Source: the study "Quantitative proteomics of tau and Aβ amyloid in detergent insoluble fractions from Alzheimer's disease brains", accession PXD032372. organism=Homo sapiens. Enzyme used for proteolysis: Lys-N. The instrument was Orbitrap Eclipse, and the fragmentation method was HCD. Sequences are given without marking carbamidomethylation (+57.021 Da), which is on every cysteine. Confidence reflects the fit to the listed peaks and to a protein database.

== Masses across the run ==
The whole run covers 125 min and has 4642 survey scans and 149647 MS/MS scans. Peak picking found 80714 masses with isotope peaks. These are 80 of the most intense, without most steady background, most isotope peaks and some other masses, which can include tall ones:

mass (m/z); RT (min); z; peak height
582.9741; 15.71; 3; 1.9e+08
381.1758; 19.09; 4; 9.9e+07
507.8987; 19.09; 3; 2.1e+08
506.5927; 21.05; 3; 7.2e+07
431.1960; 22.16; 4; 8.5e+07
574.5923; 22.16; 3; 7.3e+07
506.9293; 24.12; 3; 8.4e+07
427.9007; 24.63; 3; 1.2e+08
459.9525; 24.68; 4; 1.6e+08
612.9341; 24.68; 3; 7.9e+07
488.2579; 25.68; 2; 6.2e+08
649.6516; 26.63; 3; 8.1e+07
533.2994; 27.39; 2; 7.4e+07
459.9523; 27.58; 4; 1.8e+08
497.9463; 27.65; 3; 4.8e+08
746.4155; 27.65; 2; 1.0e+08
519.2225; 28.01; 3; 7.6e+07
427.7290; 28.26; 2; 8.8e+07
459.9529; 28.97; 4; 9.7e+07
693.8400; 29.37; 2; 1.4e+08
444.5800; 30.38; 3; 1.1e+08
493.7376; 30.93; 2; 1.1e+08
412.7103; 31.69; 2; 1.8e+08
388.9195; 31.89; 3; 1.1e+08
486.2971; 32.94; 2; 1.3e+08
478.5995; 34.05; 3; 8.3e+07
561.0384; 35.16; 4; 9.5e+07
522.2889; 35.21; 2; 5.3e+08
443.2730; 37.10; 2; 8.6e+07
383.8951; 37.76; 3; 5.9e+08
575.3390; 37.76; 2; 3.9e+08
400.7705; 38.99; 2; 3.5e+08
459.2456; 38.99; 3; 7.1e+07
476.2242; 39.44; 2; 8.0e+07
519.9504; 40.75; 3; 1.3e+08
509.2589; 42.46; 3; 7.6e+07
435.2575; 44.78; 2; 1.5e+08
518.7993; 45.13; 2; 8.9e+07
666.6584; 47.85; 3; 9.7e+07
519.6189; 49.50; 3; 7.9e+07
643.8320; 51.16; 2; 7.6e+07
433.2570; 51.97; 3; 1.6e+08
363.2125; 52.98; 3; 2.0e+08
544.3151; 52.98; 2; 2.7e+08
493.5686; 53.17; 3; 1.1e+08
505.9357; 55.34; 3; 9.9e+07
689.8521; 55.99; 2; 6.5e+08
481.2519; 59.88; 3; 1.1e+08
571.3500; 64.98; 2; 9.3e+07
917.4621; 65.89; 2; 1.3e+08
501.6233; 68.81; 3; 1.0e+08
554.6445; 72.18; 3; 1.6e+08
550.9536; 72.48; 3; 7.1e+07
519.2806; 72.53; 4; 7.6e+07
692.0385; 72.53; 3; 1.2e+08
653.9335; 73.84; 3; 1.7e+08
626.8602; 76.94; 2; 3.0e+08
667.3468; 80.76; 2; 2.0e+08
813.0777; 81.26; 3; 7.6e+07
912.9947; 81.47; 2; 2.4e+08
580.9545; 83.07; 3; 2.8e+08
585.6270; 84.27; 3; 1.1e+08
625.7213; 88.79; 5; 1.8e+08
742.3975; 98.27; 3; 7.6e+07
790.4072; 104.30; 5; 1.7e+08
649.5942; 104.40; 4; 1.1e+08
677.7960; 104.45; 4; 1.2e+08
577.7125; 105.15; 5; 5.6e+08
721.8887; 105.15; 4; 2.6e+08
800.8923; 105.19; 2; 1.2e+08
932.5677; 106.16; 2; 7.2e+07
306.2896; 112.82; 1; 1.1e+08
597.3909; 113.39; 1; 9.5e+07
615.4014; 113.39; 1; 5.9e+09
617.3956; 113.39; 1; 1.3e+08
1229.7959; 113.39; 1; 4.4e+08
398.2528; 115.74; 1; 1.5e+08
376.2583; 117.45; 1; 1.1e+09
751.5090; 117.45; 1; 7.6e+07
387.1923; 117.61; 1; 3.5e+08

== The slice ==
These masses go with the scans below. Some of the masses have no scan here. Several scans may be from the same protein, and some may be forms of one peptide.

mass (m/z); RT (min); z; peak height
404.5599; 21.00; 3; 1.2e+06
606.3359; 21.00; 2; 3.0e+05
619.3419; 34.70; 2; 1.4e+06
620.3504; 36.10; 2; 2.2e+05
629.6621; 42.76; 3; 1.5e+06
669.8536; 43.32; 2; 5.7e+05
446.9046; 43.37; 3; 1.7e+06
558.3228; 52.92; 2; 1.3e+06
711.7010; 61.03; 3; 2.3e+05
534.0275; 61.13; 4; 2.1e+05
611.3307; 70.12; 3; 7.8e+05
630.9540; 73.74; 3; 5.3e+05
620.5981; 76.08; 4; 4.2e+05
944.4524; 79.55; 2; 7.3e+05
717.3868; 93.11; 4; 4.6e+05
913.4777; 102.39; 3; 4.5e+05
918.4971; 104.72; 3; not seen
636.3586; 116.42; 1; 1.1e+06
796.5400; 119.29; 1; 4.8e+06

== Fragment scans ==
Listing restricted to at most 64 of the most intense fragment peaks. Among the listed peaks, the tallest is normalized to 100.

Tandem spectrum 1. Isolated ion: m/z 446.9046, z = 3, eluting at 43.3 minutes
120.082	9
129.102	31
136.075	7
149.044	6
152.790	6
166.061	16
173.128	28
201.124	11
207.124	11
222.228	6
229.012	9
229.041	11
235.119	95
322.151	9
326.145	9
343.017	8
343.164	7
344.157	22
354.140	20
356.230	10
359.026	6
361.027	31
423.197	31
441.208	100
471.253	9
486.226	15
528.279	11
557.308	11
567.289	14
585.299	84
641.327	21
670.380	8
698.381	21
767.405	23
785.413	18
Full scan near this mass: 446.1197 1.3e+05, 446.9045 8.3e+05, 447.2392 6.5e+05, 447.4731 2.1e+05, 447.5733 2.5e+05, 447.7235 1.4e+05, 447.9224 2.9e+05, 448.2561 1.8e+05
Call: KGAVDGGLSIPHST
Reliability: 0.99
Labelled peaks: 173.128 [LS-CO internal], 201.124 [LS internal], 207.124 [PH-CO internal], 235.119 [PH internal], 322.151 [PHS internal], 326.145 [y3-H2O], 343.164 [GAVD internal], 344.157 [y3], 356.230 [b4], 423.197 [y4-H2O], 441.208 [y4], 471.253 [b5], 528.279 [b6], 557.308 [a7], 567.289 [b7-H2O], 585.299 [b7], 641.327 [y6], 698.381 [b8], 767.405 [b9-H2O], 785.413 [b9]

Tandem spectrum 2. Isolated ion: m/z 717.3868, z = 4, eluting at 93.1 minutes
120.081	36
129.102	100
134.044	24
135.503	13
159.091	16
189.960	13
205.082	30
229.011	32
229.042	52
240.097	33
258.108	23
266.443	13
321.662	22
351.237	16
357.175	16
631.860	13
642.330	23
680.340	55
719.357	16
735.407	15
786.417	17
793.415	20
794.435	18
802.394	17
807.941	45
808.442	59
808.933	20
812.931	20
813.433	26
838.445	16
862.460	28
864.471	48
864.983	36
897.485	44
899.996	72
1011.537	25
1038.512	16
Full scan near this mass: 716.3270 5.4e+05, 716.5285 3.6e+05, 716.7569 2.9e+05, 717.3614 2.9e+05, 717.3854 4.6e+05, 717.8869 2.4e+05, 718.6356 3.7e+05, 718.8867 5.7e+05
Call: KKINELTGIKESDTGLAPPALWDLAAD
Reliability: 0.60
Labelled peaks: 129.102 [b2^2+], 134.044 [y1], 159.091 [imm(W)], 205.082 [y2], 258.108 [y3-H2O], 357.175 [INE internal], 680.340 [PPALWD internal], 807.941 [b15^2+], 808.442 [b15^2+ iso1], 864.471 [b16^2+], 899.996 [b17^2+]

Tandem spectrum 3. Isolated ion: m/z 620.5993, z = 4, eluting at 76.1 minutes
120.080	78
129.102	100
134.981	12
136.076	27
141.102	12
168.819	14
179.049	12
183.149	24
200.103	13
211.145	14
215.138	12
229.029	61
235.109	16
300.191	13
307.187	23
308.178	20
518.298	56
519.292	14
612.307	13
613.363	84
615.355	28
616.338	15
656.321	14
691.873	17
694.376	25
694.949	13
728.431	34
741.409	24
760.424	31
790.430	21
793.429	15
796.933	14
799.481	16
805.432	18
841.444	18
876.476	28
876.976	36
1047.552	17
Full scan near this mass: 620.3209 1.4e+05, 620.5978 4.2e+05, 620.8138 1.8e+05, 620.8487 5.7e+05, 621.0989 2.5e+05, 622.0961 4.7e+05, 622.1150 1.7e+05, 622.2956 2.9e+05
Call: KELFPIAAQVDKEHLFPAAQVK
Reliability: 0.90
Labelled peaks: 120.080 [imm(F)], 129.102 [y1-H2O], 183.149 [PI-CO internal], 200.103 [AQ internal], 211.145 [PI internal], 307.187 [y6^2+], 308.178 [b5^2+], 518.298 [b4], 613.363 [y6], 615.355 [b5], 616.338 [precursor-NH3^4+], 691.873 [y12^2+], 728.431 [b6], 741.409 [y13^2+], 760.424 [y7], 796.933 [y14-NH3^2+], 799.481 [b7], 805.432 [y14^2+], 876.476 [y16^2+], 876.976 [y16^2+ iso1]

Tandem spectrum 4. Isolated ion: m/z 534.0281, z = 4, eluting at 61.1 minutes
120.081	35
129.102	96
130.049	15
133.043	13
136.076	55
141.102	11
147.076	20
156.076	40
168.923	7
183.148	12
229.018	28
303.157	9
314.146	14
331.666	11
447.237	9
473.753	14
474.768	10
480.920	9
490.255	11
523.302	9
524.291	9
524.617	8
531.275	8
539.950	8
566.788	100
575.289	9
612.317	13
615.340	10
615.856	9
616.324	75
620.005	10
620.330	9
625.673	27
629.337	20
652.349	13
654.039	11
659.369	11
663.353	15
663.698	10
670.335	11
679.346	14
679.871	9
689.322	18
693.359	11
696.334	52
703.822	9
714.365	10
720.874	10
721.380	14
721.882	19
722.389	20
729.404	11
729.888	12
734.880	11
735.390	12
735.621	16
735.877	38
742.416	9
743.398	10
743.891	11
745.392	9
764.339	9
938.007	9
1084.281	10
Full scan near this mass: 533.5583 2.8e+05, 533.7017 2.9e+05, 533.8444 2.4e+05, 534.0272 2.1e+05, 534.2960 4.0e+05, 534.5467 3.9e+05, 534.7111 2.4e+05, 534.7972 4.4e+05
Call: KLCLNICVGESGDRLTRAA
Reliability: 0.90
Labelled peaks: 133.043 [imm(C(cam))], 473.753 [y9^2+], 566.788 [y11^2+], 612.317 [b5-NH3], 616.324 [y12^2+], 629.337 [b5], 696.334 [y13^2+], 742.416 [b6]

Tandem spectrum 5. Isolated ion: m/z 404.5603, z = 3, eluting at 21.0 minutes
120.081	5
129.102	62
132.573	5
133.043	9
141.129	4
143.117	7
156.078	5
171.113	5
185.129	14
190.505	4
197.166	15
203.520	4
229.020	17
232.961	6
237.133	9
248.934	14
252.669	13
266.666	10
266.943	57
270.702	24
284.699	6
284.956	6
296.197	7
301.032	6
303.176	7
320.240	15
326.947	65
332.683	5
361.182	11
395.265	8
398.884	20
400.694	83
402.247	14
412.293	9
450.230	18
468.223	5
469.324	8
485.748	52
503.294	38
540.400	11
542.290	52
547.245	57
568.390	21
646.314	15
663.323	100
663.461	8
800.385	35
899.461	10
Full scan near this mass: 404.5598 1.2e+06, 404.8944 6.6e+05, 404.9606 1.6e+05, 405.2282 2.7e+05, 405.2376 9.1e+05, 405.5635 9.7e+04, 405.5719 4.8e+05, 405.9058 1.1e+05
Call: KIAVHCTVRGA
Reliability: 0.99
Labelled peaks: 133.043 [imm(C(cam))], 143.117 [AV-CO internal], 171.113 [AV internal], 185.129 [IA internal], 237.133 [VH internal], 266.666 [b5-NH3^2+], 296.197 [b3-NH3], 303.176 [y3], 395.265 [b4-NH3], 398.884 [precursor-NH3^3+], 400.694 [y7^2+], 402.247 [y4], 412.293 [b4], 450.230 [y8^2+], 485.748 [y9^2+], 503.294 [y5], 542.290 [y10^2+], 663.323 [y6], 800.385 [y7], 899.461 [y8]

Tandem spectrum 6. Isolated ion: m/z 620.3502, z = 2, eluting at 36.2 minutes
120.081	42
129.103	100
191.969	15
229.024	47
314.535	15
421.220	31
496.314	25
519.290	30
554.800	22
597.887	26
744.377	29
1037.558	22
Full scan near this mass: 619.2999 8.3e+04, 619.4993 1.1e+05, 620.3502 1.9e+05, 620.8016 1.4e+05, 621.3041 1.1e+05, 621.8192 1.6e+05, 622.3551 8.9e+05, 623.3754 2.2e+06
Call: KKEETQPPVAL
Reliability: 0.90
Labelled peaks: 421.220 [b7^2+], 496.314 [y5], 519.290 [b9^2+], 554.800 [b10^2+], 744.377 [b6], 1037.558 [b9]

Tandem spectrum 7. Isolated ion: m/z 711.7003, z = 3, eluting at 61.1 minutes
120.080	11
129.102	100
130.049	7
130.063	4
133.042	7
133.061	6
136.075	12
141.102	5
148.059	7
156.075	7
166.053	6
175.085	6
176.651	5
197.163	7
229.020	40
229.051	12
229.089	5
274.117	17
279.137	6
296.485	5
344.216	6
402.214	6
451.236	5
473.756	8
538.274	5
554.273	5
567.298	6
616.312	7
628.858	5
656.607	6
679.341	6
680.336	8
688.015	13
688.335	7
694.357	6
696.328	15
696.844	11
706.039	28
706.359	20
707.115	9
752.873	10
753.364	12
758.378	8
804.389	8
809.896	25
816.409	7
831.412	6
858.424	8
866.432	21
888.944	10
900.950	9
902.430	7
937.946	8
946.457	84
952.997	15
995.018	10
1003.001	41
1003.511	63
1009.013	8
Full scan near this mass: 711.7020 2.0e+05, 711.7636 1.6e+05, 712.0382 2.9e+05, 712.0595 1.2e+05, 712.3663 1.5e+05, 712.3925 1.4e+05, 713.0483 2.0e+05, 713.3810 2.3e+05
Same neutral mass as scan 4, in a different charge state and at about the same time. Recurring here: scan 4's y9^2+, y12^2+ and y13^2+.
Call: KLCLNICVGESGDRLTRAA
Reliability: 0.99
Labelled peaks: 133.042 [imm(C(cam))], 344.216 [y6^2+], 402.214 [b3], 473.756 [y9^2+], 538.274 [y10^2+], 616.312 [y12^2+], 696.328 [y13^2+], 706.039 [precursor-NH3^3+], 752.873 [y14^2+], 809.896 [y15^2+], 858.424 [b15^2+], 866.432 [y16^2+], 937.946 [y17-NH3^2+], 946.457 [y17^2+], 1003.001 [y18^2+], 1003.511 [y18^2+ iso1]

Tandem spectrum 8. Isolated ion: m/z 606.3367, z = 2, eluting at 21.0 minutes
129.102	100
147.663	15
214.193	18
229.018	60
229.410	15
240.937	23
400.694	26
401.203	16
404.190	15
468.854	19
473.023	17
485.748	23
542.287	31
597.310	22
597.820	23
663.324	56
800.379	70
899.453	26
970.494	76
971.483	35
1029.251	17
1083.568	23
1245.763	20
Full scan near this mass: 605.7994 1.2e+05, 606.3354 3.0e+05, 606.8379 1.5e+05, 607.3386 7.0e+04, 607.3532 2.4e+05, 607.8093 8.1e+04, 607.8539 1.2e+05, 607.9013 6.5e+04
Same neutral mass as scan 5, at another charge and at about the same time. The peaks in common include that scan's y6, y7, y7^2+, y8, y9^2+ and y10^2+.
Call: KIAVHCTVRGA
Reliability: 0.99
Labelled peaks: 214.193 [a2], 400.694 [y7^2+], 485.748 [y9^2+], 542.287 [y10^2+], 597.820 [precursor-NH3^2+], 663.324 [y6], 800.379 [y7], 899.453 [y8], 970.494 [y9], 1083.568 [y10]

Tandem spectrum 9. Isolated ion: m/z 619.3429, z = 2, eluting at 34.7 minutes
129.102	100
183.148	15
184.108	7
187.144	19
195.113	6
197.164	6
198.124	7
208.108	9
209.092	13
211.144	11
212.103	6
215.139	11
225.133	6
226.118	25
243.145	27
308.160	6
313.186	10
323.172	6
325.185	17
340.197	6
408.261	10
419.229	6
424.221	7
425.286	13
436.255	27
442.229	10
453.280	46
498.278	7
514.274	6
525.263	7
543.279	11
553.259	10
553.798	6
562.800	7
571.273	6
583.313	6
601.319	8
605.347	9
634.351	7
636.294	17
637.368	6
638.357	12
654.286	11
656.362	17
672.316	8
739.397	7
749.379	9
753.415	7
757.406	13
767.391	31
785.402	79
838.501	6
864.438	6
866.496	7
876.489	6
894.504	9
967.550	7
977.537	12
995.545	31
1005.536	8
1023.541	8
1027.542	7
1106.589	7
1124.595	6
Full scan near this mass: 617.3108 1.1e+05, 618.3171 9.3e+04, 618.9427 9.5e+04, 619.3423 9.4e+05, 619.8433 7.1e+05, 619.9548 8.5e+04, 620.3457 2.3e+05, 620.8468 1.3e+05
Call: KNPLPP[+15.9949]SVGVVD
Reliability: 0.20
Alternative assignments: KNPLP[+15.9949]PSVGVVD, probability 0.20
The doubt is over which residue is modified.
Labelled peaks (best match): 225.133 [b2-H2O], 226.118 [b2-NH3], 243.145 [b2], 323.172 [b3-NH3], 325.185 [NPL internal], 340.197 [b3], 425.286 [a4], 436.255 [b4-NH3], 453.280 [b4], 767.391 [y8-H2O], 785.402 [y8], 977.537 [y10-H2O], 995.545 [y10]

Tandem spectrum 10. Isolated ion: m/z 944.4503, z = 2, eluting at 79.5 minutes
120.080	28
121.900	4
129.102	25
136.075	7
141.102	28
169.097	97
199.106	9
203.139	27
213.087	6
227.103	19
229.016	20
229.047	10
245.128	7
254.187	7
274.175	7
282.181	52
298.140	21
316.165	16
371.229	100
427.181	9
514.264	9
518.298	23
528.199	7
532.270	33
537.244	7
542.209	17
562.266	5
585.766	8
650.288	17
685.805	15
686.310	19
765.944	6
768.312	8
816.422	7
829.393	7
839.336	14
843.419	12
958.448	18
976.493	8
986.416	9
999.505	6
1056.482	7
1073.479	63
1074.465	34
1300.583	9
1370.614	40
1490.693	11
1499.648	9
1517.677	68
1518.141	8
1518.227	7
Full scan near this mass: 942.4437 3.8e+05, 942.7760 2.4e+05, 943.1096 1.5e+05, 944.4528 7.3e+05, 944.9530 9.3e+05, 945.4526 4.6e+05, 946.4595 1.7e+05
Call: KSSASAPDVDDPEAFPALA
Reliability: 0.99
Labelled peaks: 120.080 [imm(F)], 141.102 [AP-CO internal], 169.097 [AP internal], 199.106 [b2-NH3], 203.139 [y2], 213.087 [PD internal], 227.103 [PE internal], 245.128 [FP internal], 274.175 [y3], 282.181 [PAL internal], 298.140 [PEA internal], 316.165 [AFP internal], 371.229 [y4], 427.181 [PDVD internal], 514.264 [b6-H2O], 518.298 [y5], 532.270 [b6], 537.244 [b11^2+], 542.209 [PDVDD internal], 585.766 [b12^2+], 650.288 [b13^2+], 685.805 [b14^2+], 686.310 [b14^2+ iso1], 843.419 [b9], 958.448 [b10], 1073.479 [b11], 1370.614 [b14], 1499.648 [b15-H2O], 1517.677 [b15]

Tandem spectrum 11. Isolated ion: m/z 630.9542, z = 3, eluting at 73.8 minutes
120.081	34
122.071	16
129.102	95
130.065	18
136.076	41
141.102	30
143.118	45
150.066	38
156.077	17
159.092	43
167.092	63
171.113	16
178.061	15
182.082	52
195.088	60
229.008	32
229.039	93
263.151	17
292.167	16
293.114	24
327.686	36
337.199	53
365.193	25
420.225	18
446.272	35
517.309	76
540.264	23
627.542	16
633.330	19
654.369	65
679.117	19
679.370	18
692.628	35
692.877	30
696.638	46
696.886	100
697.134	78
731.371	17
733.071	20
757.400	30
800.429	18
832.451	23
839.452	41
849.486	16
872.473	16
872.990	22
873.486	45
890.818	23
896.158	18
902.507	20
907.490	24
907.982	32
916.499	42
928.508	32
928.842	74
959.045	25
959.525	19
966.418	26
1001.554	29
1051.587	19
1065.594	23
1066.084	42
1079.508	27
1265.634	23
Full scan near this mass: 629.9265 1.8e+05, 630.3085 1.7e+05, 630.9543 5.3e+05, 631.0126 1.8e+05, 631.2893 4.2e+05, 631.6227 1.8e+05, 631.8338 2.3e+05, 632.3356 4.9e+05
Call: KGHDLNEDGLVSWEEY
Reliability: 0.85
Labelled peaks: 136.076 [imm(Y)], 159.092 [imm(W)], 182.082 [y1], 293.114 [y2-H2O], 540.264 [b10^2+], 966.418 [b9], 1079.508 [b10], 1265.634 [b12]

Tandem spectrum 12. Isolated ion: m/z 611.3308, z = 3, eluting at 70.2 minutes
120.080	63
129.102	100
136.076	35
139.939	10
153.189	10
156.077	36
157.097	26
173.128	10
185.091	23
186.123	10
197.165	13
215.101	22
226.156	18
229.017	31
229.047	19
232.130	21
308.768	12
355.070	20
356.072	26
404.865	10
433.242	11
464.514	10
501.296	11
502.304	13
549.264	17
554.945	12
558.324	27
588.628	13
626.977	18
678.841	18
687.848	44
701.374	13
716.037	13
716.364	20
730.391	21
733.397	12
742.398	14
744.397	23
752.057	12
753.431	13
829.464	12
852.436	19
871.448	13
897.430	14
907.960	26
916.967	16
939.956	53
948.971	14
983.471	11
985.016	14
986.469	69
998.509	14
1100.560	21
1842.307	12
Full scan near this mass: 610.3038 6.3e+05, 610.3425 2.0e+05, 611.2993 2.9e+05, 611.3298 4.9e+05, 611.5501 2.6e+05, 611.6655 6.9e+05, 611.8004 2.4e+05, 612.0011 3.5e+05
Call: KIINADSEDPKYIINV
Reliability: 0.90
Labelled peaks: 136.076 [imm(Y)], 215.101 [y2-NH3], 226.156 [b4-H2O^2+], 232.130 [y2], 502.304 [PKYI internal], 678.841 [b12-H2O^2+], 687.848 [b12^2+], 742.398 [b7], 744.397 [b13^2+], 852.436 [y15^2+], 871.448 [b8], 986.469 [b9]

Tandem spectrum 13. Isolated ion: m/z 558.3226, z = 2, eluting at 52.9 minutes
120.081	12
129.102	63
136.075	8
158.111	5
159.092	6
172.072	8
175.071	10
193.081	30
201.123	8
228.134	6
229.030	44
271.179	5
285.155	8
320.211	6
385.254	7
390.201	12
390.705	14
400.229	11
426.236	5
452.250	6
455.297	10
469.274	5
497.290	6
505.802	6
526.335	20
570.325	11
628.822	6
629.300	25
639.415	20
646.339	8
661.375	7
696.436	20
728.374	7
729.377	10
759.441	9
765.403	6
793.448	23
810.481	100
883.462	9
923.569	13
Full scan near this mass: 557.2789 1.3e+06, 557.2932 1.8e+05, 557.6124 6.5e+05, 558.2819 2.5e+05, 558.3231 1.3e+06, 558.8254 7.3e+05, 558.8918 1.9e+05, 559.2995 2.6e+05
Call: KVQVALGNISS
Reliability: 0.99
Labelled peaks: 172.072 [GN internal], 175.071 [y2-H2O], 193.081 [y2], 201.123 [IS internal], 228.134 [VQ internal], 285.155 [LGN internal], 320.211 [b6^2+], 455.297 [b4], 497.290 [b10-NH3^2+], 505.802 [b10^2+], 526.335 [b5], 639.415 [b6], 696.436 [b7], 793.448 [b8-NH3], 810.481 [b8], 923.569 [b9]

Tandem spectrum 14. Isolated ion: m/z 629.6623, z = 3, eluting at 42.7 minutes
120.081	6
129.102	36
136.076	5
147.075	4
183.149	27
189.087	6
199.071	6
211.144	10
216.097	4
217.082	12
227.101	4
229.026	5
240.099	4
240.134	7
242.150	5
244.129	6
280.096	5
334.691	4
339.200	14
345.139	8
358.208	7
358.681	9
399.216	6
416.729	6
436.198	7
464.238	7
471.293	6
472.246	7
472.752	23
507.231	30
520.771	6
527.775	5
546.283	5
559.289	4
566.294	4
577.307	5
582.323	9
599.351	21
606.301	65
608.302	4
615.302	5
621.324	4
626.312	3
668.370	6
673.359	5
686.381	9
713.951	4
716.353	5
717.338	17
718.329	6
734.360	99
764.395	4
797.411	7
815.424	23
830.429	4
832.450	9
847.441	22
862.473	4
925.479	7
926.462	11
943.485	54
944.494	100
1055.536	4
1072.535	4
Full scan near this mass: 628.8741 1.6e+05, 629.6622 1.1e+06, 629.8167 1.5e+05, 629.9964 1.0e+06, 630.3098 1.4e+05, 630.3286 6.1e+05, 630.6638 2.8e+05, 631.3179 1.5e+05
Call: KQTLQSEQPLQVARCT
Reliability: 0.99
Labelled peaks: 120.081 [b2-H2O^2+], 183.149 [PL-CO internal], 189.087 [SE-CO internal], 199.071 [SE-H2O internal], 211.144 [PL internal], 216.097 [QS internal], 217.082 [SE internal], 240.134 [b2-NH3], 242.150 [LQ internal], 280.096 [y2], 334.691 [b6-H2O^2+], 339.200 [QPL internal], 345.139 [QSE internal], 358.208 [b3], 358.681 [y6-H2O^2+], 399.216 [b7-H2O^2+], 436.198 [y3], 464.238 [y8-NH3^2+], 471.293 [b4], 472.246 [b8^2+], 472.752 [y8^2+], 507.231 [y4], 520.771 [b9^2+], 527.775 [y9-H2O^2+], 577.307 [b10^2+], 582.323 [b5-NH3], 599.351 [b5], 606.301 [y5], 668.370 [b6-H2O], 686.381 [b6], 716.353 [y6-H2O], 717.338 [y6-NH3], 734.360 [y6], 797.411 [b7-H2O], 815.424 [b7], 830.429 [y7-NH3], 847.441 [y7], 925.479 [b8-H2O], 926.462 [b8-NH3], 943.485 [b8], 944.494 [y8], 1055.536 [y9-NH3]

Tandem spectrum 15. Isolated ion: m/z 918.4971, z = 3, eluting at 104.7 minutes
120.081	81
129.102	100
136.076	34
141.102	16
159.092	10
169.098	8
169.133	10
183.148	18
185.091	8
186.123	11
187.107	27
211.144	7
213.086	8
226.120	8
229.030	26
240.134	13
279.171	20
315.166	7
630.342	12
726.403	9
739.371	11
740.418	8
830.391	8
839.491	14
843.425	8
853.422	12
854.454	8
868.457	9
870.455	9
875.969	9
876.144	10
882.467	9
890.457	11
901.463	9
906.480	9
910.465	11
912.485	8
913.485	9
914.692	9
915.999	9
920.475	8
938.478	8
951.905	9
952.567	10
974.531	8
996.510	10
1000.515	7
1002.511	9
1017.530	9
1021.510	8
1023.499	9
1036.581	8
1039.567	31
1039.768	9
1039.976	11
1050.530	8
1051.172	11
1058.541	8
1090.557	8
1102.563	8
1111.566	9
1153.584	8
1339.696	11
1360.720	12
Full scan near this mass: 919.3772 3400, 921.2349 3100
Call: KVPAATSAIITNDGIGINPAQTAGNVFL
Reliability: 0.90
Labelled peaks: 120.081 [imm(F)], 211.144 [b2-NH3], 240.134 [PAA internal], 279.171 [y2], 726.403 [b8], 839.491 [b9], 912.485 [precursor-H2O^3+], 920.475 [y9], 952.567 [b10], 1000.515 [y10-NH3], 1017.530 [y10], 1036.581 [b11-NH3], 1339.696 [b14]

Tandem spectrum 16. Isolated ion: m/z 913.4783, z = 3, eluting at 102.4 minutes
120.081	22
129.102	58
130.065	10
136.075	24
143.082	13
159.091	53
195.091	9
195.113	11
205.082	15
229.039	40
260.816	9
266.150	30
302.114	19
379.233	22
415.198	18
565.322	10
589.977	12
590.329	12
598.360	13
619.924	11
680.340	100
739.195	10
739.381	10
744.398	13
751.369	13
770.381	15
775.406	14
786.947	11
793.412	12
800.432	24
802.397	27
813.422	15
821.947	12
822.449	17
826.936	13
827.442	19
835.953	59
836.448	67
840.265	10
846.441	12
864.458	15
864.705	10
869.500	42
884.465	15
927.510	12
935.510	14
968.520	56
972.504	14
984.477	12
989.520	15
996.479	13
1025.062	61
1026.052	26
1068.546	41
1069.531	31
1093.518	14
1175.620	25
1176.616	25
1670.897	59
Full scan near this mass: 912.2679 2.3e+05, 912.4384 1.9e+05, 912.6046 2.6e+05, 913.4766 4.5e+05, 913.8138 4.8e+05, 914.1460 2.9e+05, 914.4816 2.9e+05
Call: KINELTGIKESDTGLAPPALWDLAAD
Reliability: 0.90
Labelled peaks: 159.091 [imm(W)], 205.082 [y2], 266.150 [APP internal], 379.233 [LAPP internal], 415.198 [LWD internal], 598.360 [b5], 680.340 [PPALWD internal], 800.432 [b15^2+], 826.936 [b16-H2O^2+], 827.442 [b16-NH3^2+], 835.953 [b16^2+], 836.448 [b16^2+ iso1], 869.500 [b8], 884.465 [b17^2+], 968.520 [b19^2+], 1025.062 [b20^2+], 1068.546 [y10], 1175.620 [b22^2+], 1670.897 [b16]

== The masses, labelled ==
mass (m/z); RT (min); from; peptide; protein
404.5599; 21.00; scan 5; KIAVHCTVRGA; RPL11
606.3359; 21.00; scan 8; KIAVHCTVRGA; RPL11
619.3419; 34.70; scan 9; KNPLPP[+15.9949]SVGVVD (only a guess); SERBP1, if the peptide is right
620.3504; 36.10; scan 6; KKEETQPPVAL; SERBP1
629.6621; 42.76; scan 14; KQTLQSEQPLQVARCT; PSMC2
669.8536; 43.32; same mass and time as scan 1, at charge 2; KGAVDGGLSIPHST; RPL5
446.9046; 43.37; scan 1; KGAVDGGLSIPHST; RPL5
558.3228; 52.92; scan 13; KVQVALGNISS; DCTN3
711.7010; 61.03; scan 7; KLCLNICVGESGDRLTRAA; RPL11
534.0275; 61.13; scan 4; KLCLNICVGESGDRLTRAA; RPL11
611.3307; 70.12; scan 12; KIINADSEDPKYIINV; PSMC2
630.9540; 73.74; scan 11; KGHDLNEDGLVSWEEY; CALU
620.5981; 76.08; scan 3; KELFPIAAQVDKEHLFPAAQVK; ACADS
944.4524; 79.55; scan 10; KSSASAPDVDDPEAFPALA; SERBP1
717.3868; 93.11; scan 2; KKINELTGIKESDTGLAPPALWDLAAD (uncertain); PSMC2, if the peptide is right
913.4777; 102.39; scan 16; KINELTGIKESDTGLAPPALWDLAAD; PSMC2
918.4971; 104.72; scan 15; KVPAATSAIITNDGIGINPAQTAGNVFL; UFM1
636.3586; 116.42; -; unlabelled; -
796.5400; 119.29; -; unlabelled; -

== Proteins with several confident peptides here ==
- Scans 4, 5, 7 and 8: 2 peptides of Large ribosomal subunit protein uL5 (RPL11, P62913). These scans cover residues 19-37 and 67-77 of its 178 residues.
- Scans 6 and 10: 2 peptides of SERPINE1 mRNA-binding protein 1 (SERBP1, Q8NC51). These scans cover residues 91-101 and 390-408 of its 408 residues. Scan 9 may belong here too.
- Scans 12, 14 and 16: 3 peptides of 26S proteasome regulatory subunit 7 (PSMC2, P35998). These scans cover residues 58-115 of its 433 residues. Scan 2 may belong here too.